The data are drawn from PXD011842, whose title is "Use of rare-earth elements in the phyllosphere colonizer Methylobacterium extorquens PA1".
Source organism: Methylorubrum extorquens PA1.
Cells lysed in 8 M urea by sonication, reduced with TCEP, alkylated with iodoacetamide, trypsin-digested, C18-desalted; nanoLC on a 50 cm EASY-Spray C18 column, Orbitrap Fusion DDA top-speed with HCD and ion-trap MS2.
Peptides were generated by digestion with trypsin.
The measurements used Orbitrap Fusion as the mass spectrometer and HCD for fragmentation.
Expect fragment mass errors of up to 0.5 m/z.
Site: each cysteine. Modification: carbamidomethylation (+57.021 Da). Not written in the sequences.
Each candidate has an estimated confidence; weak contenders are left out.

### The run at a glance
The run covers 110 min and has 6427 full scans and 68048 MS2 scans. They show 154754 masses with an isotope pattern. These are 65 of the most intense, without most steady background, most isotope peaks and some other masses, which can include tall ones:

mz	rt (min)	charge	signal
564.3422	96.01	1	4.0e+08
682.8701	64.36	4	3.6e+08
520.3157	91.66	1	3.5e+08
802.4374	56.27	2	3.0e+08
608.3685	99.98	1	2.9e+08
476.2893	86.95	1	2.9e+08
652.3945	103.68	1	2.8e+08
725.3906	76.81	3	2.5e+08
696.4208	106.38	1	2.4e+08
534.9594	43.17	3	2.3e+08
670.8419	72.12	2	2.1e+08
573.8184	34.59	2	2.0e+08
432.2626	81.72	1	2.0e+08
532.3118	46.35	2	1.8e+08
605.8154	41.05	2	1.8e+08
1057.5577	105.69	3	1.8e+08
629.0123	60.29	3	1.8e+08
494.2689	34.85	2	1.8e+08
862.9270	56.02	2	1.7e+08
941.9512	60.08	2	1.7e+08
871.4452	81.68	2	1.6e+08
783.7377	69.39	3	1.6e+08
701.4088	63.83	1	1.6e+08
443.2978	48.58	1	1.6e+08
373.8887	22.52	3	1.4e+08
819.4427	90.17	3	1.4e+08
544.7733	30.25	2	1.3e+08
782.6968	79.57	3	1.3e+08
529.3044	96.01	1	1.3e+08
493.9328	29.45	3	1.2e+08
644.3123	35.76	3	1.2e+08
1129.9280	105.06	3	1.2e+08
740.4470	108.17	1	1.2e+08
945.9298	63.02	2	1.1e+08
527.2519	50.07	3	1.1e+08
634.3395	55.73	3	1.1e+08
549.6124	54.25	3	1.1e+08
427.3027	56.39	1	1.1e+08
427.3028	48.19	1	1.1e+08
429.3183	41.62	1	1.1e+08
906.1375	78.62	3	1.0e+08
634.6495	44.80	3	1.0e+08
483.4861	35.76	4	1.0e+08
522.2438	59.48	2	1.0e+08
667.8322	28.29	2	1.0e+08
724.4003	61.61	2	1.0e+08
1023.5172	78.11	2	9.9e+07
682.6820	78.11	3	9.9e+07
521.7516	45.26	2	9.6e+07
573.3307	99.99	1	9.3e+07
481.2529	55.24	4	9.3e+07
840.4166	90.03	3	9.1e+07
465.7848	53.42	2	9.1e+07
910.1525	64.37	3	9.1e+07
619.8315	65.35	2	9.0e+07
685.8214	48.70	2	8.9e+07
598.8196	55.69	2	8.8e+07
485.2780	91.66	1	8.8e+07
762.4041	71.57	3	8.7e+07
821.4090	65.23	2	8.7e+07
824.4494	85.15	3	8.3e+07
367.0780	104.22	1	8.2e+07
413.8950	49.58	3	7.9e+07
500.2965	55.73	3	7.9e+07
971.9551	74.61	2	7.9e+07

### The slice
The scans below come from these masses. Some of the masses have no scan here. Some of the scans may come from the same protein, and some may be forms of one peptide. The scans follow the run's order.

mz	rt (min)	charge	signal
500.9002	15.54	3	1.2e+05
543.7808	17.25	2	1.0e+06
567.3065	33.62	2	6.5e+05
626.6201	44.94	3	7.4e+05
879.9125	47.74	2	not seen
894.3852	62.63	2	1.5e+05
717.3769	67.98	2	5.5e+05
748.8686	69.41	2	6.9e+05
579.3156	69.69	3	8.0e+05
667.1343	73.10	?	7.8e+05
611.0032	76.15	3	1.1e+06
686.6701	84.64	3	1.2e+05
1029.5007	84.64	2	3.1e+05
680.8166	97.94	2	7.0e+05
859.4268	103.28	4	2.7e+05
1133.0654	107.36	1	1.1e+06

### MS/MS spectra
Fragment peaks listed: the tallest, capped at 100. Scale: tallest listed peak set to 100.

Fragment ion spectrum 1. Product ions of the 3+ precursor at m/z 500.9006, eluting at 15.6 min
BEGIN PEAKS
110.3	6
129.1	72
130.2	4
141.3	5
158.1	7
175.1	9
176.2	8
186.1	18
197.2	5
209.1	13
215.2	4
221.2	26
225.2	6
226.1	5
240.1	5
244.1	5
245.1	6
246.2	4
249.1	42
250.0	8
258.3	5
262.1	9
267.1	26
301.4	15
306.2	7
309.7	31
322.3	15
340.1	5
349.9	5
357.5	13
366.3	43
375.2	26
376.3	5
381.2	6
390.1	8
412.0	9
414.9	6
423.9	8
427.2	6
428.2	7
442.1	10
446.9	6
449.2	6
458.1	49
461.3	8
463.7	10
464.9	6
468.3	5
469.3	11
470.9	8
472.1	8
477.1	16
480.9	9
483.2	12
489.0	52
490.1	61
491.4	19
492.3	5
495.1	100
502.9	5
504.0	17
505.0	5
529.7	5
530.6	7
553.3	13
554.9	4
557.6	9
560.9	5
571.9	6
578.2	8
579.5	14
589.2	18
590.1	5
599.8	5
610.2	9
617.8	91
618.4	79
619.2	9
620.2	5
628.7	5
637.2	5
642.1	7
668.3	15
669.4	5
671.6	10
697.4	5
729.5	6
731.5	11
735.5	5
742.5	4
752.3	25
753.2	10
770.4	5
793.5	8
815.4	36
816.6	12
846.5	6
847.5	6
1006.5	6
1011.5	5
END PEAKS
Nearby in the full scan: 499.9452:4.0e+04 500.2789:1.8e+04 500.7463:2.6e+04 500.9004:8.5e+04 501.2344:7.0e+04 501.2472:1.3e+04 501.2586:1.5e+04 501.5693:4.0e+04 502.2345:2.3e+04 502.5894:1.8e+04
Rank 1: EHGGNCDIKDLSR
Est. probability: 0.99
Protein: Formamidase (BK022_14030, A0A1S1P8C9, Methylorubrum extorquens)
Marked peaks: [(175.1, "y1"), (244.1, "y2-H2O"), (249.1, "b2-H2O"), (262.1, "y2"), (267.1, "b2"), (306.2, "b3-H2O"), (309.7, "y5++"), (366.3, "y6++"), (375.2, "y3"), (376.3, "y3 M+1"), (381.2, "b4"), (423.9, "y7++"), (442.1, "b8++"), (458.1, "y12+++"), (477.1, "b5-H2O"), (490.1, "y4"), (504.0, "y8++"), (560.9, "y9++"), (589.2, "y10++"), (617.8, "y11++"), (618.4, "y5"), (619.2, "y5 M+1"), (731.5, "y6"), (770.4, "b7"), (846.5, "y7"), (1006.5, "y8"), (1011.5, "b9")]

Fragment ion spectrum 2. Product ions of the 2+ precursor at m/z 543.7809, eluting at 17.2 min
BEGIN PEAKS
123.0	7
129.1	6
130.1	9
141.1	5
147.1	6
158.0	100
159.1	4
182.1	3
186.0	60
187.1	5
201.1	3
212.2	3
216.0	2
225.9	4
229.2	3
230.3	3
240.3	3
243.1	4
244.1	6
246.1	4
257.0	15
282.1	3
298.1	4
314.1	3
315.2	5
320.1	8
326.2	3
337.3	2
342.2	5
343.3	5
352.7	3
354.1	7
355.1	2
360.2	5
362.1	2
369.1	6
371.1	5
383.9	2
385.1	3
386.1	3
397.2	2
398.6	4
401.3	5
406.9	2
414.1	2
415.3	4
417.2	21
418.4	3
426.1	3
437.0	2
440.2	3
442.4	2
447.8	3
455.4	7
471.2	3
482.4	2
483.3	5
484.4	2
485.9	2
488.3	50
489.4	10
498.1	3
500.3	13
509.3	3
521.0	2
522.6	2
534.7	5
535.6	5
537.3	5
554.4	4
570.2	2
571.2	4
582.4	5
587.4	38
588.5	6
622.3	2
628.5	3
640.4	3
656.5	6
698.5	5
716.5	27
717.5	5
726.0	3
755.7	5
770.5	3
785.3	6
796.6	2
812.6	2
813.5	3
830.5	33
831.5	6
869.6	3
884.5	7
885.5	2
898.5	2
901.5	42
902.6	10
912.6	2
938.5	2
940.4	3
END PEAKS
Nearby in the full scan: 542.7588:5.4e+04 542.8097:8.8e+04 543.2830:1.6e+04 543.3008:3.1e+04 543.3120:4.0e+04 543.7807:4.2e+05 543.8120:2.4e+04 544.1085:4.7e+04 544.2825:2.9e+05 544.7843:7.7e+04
Rank 1: no reliable match

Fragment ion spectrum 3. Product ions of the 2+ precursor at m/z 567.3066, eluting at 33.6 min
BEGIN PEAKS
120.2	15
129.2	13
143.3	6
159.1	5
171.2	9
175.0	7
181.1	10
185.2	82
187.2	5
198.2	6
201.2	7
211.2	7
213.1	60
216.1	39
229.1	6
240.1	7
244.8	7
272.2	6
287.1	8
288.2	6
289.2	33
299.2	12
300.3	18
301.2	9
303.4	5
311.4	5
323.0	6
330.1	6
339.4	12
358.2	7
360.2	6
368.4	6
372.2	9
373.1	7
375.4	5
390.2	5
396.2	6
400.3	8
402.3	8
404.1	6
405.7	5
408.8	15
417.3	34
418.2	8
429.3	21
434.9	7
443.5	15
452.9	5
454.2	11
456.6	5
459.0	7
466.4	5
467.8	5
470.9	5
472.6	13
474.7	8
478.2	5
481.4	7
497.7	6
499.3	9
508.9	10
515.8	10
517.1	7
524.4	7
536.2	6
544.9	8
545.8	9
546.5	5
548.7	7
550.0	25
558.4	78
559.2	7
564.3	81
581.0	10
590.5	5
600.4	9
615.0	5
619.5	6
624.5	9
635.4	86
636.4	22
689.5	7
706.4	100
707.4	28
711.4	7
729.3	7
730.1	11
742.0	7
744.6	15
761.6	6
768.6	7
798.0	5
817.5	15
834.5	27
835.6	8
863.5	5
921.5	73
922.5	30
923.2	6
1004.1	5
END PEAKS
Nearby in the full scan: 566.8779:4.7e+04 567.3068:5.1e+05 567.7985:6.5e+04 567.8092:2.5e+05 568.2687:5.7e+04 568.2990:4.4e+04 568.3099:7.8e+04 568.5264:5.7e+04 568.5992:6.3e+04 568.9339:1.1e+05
Rank 1: VLSQAAFQGGR
Est. probability: 0.99
Protein: Putative extracellular ligand-binding receptor (TK0001_6051, A0A2N9AZ63, Methylorubrum extorquens)
Marked peaks: [(120.2, "imm(F)"), (185.2, "a2"), (213.1, "b2"), (289.2, "y3"), (300.3, "b3"), (400.3, "a4 or y4-NH3"), (417.3, "y4"), (418.2, "y4 M+1"), (481.4, "b5-H2O"), (499.3, "b5"), (558.4, "precursor-H2O++"), (564.3, "y5"), (635.4, "y6"), (636.4, "y6 M+1"), (706.4, "y7"), (707.4, "y7 M+1"), (817.5, "a8 or y8-NH3"), (834.5, "y8"), (835.6, "y8 M+1"), (921.5, "y9"), (922.5, "y9 M+1")]

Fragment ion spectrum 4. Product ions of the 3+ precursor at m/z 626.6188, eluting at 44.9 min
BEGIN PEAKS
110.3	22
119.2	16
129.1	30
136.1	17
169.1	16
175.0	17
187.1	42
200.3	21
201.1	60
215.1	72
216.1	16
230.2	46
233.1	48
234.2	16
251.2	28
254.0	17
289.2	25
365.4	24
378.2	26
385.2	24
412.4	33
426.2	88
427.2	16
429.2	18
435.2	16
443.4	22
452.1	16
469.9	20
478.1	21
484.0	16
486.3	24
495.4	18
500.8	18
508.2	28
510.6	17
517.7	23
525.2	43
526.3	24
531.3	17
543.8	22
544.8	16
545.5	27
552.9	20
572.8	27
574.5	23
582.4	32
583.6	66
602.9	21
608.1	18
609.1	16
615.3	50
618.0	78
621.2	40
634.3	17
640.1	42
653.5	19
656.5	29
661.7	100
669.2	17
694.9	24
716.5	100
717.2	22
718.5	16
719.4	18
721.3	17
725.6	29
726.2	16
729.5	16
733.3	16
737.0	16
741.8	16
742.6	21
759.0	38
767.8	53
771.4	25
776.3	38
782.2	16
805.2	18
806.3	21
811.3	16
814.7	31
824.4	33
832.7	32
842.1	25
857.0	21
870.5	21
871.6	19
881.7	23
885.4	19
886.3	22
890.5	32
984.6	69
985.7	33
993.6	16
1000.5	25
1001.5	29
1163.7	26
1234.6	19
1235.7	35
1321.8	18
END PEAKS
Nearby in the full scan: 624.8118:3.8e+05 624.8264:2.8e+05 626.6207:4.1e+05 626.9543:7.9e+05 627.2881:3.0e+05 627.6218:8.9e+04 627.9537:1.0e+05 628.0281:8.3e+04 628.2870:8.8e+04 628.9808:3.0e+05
Rank 1: VDLTQSAYDNDMVHNR
Est. probability: 0.99
Protein: Formamidase (BK022_14030, A0A1S1P8C9, Methylorubrum extorquens)
Marked peaks: [(136.1, "imm(Y)"), (175.0, "y1"), (187.1, "a2"), (215.1, "b2"), (289.2, "y2"), (412.4, "y10+++"), (426.2, "y3"), (427.2, "y3 M+1"), (429.2, "b4"), (443.4, "y7++"), (500.8, "y8++"), (508.2, "y4-NH3"), (525.2, "y4"), (582.4, "y9++"), (618.0, "y10++"), (656.5, "y5"), (661.7, "y11++"), (725.6, "y12++"), (771.4, "y6"), (776.3, "y13++"), (832.7, "y14++"), (885.4, "y7"), (993.6, "b9"), (1000.5, "y8"), (1234.6, "y10")]

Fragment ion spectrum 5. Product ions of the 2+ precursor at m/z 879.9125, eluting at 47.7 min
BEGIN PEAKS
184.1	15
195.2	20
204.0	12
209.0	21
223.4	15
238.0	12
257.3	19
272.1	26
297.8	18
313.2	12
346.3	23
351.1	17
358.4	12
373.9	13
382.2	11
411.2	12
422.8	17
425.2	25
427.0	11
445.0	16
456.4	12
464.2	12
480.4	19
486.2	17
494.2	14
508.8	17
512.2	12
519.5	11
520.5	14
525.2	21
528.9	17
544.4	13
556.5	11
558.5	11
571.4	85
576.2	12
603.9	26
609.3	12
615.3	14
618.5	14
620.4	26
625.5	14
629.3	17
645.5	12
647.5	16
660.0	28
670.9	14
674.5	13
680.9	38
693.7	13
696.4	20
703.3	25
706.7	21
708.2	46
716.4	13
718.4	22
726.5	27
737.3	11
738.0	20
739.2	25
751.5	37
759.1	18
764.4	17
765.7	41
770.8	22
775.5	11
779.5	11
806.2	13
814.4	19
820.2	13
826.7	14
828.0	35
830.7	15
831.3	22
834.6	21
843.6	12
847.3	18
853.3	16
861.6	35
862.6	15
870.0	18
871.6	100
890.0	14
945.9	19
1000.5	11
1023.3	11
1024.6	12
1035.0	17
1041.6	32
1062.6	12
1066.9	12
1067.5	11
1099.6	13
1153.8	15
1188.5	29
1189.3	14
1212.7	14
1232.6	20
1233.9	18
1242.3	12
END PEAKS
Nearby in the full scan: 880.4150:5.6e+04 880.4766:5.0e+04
Rank 1: NNGGGFLDEHFPQAQK
Est. probability: 0.95
Protein: Formamidase (BK022_14030, A0A1S1P8C9, Methylorubrum extorquens)
Marked peaks: [(346.3, "y3"), (382.2, "b5-H2O"), (571.4, "y5"), (718.4, "y6"), (765.7, "y14++"), (775.5, "b8"), (1041.6, "b10"), (1099.6, "y9"), (1188.5, "b11"), (1189.3, "b11 M+1"), (1212.7, "y10")]

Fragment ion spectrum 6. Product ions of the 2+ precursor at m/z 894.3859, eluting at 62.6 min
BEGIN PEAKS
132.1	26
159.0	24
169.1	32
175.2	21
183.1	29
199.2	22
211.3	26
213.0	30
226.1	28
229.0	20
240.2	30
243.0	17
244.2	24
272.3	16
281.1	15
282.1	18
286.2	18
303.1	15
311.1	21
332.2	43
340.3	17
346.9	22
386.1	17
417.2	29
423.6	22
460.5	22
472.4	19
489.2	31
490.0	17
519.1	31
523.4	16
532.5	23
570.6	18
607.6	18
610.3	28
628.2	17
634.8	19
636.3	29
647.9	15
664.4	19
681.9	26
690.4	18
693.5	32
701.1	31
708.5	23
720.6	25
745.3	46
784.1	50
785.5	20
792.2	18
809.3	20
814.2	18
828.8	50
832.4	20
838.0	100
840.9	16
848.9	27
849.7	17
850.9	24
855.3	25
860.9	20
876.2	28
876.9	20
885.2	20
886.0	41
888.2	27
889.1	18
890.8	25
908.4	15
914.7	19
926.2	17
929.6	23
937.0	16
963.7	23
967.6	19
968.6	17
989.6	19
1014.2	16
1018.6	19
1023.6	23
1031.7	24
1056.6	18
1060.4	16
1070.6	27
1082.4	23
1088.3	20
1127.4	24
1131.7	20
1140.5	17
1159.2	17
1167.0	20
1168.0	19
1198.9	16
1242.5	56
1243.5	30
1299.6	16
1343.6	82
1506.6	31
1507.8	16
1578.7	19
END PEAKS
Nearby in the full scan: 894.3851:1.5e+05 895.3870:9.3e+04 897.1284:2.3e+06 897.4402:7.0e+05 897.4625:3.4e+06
Rank 1: LPAYTCDNCGFWQR
Est. probability: 0.99
Protein: Metallo-beta-lactamase domain-containing protein (KEC54_25875, A0AAX3WGE7, Methylorubrum extorquens)
Marked peaks: [(159.0, "imm(W)"), (175.2, "y1"), (183.1, "a2"), (211.3, "b2"), (282.1, "b3"), (286.2, "y2-NH3"), (303.1, "y2"), (417.2, "a4"), (489.2, "y3"), (636.3, "y4"), (693.5, "y5"), (838.0, "y13++"), (967.6, "y7"), (1082.4, "y8"), (1242.5, "y9"), (1243.5, "y9 M+1"), (1299.6, "b11"), (1343.6, "y10"), (1506.6, "y11"), (1507.8, "y11 M+1")]

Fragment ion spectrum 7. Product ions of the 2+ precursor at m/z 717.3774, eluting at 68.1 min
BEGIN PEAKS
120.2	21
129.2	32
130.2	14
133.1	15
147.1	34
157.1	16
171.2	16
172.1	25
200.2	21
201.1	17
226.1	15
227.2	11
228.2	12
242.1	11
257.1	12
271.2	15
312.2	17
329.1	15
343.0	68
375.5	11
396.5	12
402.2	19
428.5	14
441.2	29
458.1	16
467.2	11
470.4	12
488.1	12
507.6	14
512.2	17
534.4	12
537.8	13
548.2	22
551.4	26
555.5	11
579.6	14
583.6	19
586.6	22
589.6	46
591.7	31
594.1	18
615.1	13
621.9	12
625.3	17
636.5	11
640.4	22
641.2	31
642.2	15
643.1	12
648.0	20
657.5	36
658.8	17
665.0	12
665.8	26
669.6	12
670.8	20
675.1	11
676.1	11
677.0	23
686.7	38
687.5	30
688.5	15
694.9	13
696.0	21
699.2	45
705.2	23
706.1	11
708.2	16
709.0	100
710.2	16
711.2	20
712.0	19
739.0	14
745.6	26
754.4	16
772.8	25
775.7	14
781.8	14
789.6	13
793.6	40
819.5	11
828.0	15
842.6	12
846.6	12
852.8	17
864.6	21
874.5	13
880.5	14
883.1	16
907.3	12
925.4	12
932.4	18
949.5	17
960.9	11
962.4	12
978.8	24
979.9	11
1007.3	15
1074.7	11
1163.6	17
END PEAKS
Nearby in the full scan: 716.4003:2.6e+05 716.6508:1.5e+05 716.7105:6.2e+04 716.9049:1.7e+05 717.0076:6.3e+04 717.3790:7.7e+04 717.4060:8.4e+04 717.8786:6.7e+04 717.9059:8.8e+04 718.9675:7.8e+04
Rank 1: (-17.03)-QACLNAIEYLKK
Est. probability: 0.99
Protein: Formamidase (BK022_14030, A0A1S1P8C9, Methylorubrum extorquens)
Marked peaks: [(129.2, "y1-H2O"), (147.1, "y1"), (343.0, "b3"), (551.4, "y4"), (641.2, "b6"), (642.2, "b6 M+1"), (754.4, "b7"), (793.6, "y6"), (864.6, "y7")]

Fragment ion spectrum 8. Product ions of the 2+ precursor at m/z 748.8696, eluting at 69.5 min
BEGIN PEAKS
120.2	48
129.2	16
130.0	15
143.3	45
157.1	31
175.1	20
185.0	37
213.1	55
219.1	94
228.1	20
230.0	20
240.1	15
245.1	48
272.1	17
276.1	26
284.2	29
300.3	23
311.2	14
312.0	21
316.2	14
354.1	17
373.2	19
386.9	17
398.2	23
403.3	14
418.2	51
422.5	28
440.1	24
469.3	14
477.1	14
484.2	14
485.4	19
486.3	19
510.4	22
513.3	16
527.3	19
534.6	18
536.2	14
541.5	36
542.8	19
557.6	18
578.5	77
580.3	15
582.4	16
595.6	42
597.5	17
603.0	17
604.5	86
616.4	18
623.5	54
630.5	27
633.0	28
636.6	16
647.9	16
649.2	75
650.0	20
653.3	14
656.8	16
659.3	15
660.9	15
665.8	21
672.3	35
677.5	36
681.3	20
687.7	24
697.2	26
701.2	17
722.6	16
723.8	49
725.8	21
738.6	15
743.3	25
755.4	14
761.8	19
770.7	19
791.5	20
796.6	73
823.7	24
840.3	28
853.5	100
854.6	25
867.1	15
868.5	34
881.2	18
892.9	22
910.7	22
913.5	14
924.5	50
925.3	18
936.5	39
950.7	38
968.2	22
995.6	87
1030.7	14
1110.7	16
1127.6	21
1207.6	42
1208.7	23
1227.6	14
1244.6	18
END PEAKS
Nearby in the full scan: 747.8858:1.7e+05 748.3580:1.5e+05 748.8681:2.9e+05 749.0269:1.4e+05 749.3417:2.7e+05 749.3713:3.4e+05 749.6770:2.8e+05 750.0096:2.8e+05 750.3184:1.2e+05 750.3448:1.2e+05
Rank 1: FAAPDAAGFAGFAQR
Est. probability: 0.99
Protein: Putative extracellular ligand-binding receptor (TK0001_6051, A0A2N9AZ63, Methylorubrum extorquens)
Marked peaks: [(157.1, "y1-H2O"), (175.1, "y1"), (219.1, "b2"), (272.1, "b3-H2O"), (484.2, "b5-H2O"), (578.5, "y5"), (604.5, "y12++"), (649.2, "y6"), (796.6, "y7"), (853.5, "y8"), (854.6, "y8 M+1"), (924.5, "y9"), (995.6, "y10"), (1110.7, "y11"), (1207.6, "y12"), (1208.7, "y12 M+1")]

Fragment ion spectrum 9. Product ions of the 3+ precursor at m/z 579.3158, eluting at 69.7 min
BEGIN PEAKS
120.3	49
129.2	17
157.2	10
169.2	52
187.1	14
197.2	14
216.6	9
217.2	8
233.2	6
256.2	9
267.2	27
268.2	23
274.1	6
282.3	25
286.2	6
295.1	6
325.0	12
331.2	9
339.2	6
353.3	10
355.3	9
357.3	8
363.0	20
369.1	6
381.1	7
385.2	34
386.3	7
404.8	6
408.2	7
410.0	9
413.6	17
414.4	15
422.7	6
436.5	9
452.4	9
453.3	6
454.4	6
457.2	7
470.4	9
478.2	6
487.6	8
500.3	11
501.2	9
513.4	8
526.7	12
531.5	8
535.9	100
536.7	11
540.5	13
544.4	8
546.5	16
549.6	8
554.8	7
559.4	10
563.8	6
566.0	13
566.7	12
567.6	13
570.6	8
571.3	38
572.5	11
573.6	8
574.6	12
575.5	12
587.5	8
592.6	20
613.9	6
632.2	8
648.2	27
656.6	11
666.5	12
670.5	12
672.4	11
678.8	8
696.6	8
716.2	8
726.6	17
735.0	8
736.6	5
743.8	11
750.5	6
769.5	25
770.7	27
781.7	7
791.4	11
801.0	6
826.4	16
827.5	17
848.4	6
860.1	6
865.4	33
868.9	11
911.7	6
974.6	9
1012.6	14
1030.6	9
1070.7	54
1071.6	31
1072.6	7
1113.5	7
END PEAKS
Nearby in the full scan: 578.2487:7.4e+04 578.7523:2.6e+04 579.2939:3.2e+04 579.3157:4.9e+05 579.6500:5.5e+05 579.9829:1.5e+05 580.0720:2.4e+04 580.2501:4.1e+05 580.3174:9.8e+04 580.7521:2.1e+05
Rank 1: VPALATLPFGPTAHMGR
Est. probability: 0.99
Protein: Formamidase (BK022_14030, A0A1S1P8C9, Methylorubrum extorquens)
Marked peaks: [(120.3, "imm(F)"), (157.2, "y1-H2O"), (169.2, "a2"), (197.2, "b2"), (286.2, "y5++"), (353.3, "a4"), (385.2, "y7++"), (404.8, "y8-H2O++"), (452.4, "b5"), (487.6, "y9++"), (500.3, "y4"), (535.9, "y10++"), (571.3, "y5"), (572.5, "y5 M+1"), (592.6, "y11++"), (666.5, "b7"), (672.4, "y6"), (735.0, "y14++"), (769.5, "y7"), (770.7, "y15++"), (781.7, "b16++"), (826.4, "y8"), (1070.7, "y10"), (1071.6, "y10 M+1")]

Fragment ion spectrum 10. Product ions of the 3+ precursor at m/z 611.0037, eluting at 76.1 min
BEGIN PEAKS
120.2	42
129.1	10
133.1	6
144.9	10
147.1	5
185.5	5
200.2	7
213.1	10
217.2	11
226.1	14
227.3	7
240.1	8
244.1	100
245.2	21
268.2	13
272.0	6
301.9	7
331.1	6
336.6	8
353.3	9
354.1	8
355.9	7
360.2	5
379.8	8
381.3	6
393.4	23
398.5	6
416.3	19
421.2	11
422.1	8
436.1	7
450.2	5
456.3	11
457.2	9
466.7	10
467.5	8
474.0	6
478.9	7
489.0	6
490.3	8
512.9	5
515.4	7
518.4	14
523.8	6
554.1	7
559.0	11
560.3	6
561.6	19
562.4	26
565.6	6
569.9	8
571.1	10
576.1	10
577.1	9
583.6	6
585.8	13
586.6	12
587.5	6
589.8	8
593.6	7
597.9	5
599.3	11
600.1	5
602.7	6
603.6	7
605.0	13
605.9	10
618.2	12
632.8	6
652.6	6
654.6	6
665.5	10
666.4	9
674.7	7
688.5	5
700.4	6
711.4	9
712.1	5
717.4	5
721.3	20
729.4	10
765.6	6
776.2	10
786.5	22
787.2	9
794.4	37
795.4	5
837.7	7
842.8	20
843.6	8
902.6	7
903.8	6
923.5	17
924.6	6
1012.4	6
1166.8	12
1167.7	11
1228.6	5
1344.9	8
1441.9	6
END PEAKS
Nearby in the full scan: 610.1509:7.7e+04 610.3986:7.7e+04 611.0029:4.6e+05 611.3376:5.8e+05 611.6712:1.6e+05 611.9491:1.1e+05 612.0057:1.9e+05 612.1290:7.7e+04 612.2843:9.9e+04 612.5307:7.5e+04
Rank 1: FPGLIHPGLIGCLPDPK
Est. probability: 0.99
Protein: Formamidase (BK022_14030, A0A1S1P8C9, Methylorubrum extorquens)
Marked peaks: [(120.2, "imm(F)"), (147.1, "y1"), (217.2, "a2"), (244.1, "y2"), (456.3, "y4"), (466.7, "b9++"), (562.4, "y16+++"), (652.6, "y12++"), (665.5, "b6"), (688.5, "b13++"), (711.4, "y6-H2O"), (729.4, "y6"), (765.6, "y14++"), (786.5, "y7"), (794.4, "b15++ or y15++"), (842.8, "y16++ or b16++"), (1166.8, "y11"), (1167.7, "y11 M+1")]

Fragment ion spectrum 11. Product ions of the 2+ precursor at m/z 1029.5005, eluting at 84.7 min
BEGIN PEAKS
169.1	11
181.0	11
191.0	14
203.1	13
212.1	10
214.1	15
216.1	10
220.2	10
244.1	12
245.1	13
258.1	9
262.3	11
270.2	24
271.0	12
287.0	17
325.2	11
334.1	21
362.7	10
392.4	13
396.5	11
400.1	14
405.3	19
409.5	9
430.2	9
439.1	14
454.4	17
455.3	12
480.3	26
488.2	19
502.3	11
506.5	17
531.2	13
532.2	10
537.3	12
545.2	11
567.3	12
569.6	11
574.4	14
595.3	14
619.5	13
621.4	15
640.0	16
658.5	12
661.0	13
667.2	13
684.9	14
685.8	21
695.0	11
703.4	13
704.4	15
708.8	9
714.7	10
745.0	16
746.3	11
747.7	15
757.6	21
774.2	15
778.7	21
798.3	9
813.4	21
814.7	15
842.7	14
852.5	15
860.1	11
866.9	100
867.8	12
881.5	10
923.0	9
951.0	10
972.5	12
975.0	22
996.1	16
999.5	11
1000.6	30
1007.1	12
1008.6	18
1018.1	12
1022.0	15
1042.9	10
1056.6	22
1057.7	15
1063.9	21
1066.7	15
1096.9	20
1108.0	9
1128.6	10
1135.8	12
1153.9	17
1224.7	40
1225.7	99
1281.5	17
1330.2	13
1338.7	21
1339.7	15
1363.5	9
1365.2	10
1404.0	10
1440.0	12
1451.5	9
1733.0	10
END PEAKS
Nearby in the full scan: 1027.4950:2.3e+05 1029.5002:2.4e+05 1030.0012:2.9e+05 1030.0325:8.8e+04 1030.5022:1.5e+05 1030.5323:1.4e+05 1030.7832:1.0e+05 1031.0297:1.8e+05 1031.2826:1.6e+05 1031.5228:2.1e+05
Rank 1: FADATLTNPAGFSGLDGTFR
Est. probability: 0.90
Protein: Putative extracellular ligand-binding receptor (TK0001_6051, A0A2N9AZ63, Methylorubrum extorquens)
Marked peaks: [(334.1, "b3"), (405.3, "b4"), (480.3, "y4"), (488.2, "b5-H2O"), (595.3, "y5"), (619.5, "b6"), (852.5, "y8"), (999.5, "y9"), (1056.6, "y10"), (1057.7, "y10 M+1"), (1224.7, "y12"), (1338.7, "y13"), (1339.7, "y13 M+1")]

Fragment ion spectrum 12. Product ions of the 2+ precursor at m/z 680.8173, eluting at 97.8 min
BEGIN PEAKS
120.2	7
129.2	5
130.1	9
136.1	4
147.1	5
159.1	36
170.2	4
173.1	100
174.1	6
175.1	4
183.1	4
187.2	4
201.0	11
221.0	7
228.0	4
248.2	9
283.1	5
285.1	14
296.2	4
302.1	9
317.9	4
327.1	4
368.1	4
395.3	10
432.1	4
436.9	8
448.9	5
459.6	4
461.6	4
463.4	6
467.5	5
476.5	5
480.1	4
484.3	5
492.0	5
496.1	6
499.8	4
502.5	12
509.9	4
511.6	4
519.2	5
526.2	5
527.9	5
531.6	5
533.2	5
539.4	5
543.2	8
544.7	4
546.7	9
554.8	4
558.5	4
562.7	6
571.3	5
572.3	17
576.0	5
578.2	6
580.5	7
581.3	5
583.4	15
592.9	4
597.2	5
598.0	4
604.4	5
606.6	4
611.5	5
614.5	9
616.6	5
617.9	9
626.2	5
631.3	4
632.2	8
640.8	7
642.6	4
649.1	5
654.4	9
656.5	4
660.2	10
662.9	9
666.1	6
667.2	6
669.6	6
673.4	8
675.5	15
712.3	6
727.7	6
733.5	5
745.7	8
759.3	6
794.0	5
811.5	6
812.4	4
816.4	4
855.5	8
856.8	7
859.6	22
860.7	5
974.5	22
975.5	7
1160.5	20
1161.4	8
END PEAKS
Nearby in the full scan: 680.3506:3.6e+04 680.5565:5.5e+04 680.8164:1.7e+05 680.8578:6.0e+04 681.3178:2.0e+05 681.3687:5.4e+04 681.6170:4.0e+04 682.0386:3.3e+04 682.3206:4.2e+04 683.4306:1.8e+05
Rank 1: SIWDFEGMFTK
Est. probability: 0.99
Protein: Formamidase (BK022_14030, A0A1S1P8C9, Methylorubrum extorquens)
Marked peaks: [(120.2, "imm(F)"), (130.1, "y1-NH3"), (147.1, "y1"), (159.1, "imm(W)"), (173.1, "a2"), (183.1, "b2-H2O"), (201.0, "b2"), (248.2, "y2"), (395.3, "y3"), (484.3, "b4-H2O"), (502.5, "b4"), (526.2, "y4"), (583.4, "y5"), (631.3, "b5-H2O"), (859.6, "y7"), (860.7, "y7 M+1"), (974.5, "y8"), (975.5, "y8 M+1"), (1160.5, "y9"), (1161.4, "y9 M+1")]

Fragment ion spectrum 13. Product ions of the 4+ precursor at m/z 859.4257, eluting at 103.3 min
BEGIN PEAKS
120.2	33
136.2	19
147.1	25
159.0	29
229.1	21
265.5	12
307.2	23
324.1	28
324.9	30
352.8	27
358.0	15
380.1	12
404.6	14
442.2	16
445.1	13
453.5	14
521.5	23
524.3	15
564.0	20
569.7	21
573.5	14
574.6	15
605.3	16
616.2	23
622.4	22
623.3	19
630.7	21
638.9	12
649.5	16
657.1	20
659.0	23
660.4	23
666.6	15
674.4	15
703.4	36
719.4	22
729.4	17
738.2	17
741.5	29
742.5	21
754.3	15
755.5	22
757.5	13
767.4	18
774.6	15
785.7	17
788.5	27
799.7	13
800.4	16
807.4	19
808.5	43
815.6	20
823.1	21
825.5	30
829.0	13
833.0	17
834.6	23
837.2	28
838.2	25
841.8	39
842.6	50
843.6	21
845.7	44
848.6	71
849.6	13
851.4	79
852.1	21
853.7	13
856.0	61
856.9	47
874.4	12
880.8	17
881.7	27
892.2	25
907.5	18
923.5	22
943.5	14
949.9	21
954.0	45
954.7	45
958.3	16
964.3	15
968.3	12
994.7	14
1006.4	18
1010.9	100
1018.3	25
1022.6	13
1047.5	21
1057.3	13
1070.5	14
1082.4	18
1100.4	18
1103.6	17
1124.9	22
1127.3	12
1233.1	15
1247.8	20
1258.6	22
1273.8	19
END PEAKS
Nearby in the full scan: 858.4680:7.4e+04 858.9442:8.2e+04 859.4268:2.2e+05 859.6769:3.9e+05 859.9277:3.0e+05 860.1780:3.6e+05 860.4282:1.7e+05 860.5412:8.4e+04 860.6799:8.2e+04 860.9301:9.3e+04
Rank 1: WHPDIPMVATVKPGDDFIVETYDWTGGFIK
Est. probability: 0.99
Protein: Formamidase (BK022_14030, A0A1S1P8C9, Methylorubrum extorquens)
Marked peaks: [(120.2, "imm(F)"), (136.2, "imm(Y)"), (147.1, "y1"), (159.0, "imm(W)"), (324.1, "b2"), (521.5, "y5"), (524.3, "b9++"), (605.3, "y6-NH3"), (622.4, "y6"), (659.0, "y11++"), (808.5, "y7"), (823.1, "b15++"), (923.5, "y8"), (1010.9, "b18++"), (1047.5, "b9"), (1124.9, "b20++"), (1247.8, "b11 or b22-H2O++")]

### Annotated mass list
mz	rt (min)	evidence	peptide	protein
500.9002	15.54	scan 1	EHGGNCDIKDLSR	Formamidase (A0A1S1P8C9)
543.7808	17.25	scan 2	not assigned	-
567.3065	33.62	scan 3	VLSQAAFQGGR	Putative extracellular ligand-binding receptor (A0A2N9AZ63)
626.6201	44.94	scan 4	VDLTQSAYDNDMVHNR	Formamidase (A0A1S1P8C9)
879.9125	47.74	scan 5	NNGGGFLDEHFPQAQK	Formamidase (A0A1S1P8C9)
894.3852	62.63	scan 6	LPAYTCDNCGFWQR	Metallo-beta-lactamase domain-containing protein (A0AAX3WGE7)
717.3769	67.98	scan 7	(-17.03)-QACLNAIEYLKK	Formamidase (A0A1S1P8C9)
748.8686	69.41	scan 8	FAAPDAAGFAGFAQR	Putative extracellular ligand-binding receptor (A0A2N9AZ63)
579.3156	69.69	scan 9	VPALATLPFGPTAHMGR	Formamidase (A0A1S1P8C9)
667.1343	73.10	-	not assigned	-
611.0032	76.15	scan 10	FPGLIHPGLIGCLPDPK	Formamidase (A0A1S1P8C9)
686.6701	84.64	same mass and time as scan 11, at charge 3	FADATLTNPAGFSGLDGTFR	Putative extracellular ligand-binding receptor (A0A2N9AZ63)
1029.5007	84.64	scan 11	FADATLTNPAGFSGLDGTFR	Putative extracellular ligand-binding receptor (A0A2N9AZ63)
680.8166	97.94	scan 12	SIWDFEGMFTK	Formamidase (A0A1S1P8C9)
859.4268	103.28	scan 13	WHPDIPMVATVKPGDDFIVETYDWTGGFIK	Formamidase (A0A1S1P8C9)
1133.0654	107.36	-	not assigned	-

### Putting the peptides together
- Scans 1, 4, 5, 7, 9, 10, 12 and 13: 8 peptides of Formamidase (BK022_14030, A0A1S1P8C9, Methylorubrum extorquens). These scans cover residues 8-53, 111-137, 146-162, 182-198, 219-231 and 330-341 of its 409 residues.
- Scans 3, 8 and 11: 3 peptides of Putative extracellular ligand-binding receptor (TK0001_6051, A0A2N9AZ63, Methylorubrum extorquens). These scans cover residues 288-313 and 348-367 of its 403 residues.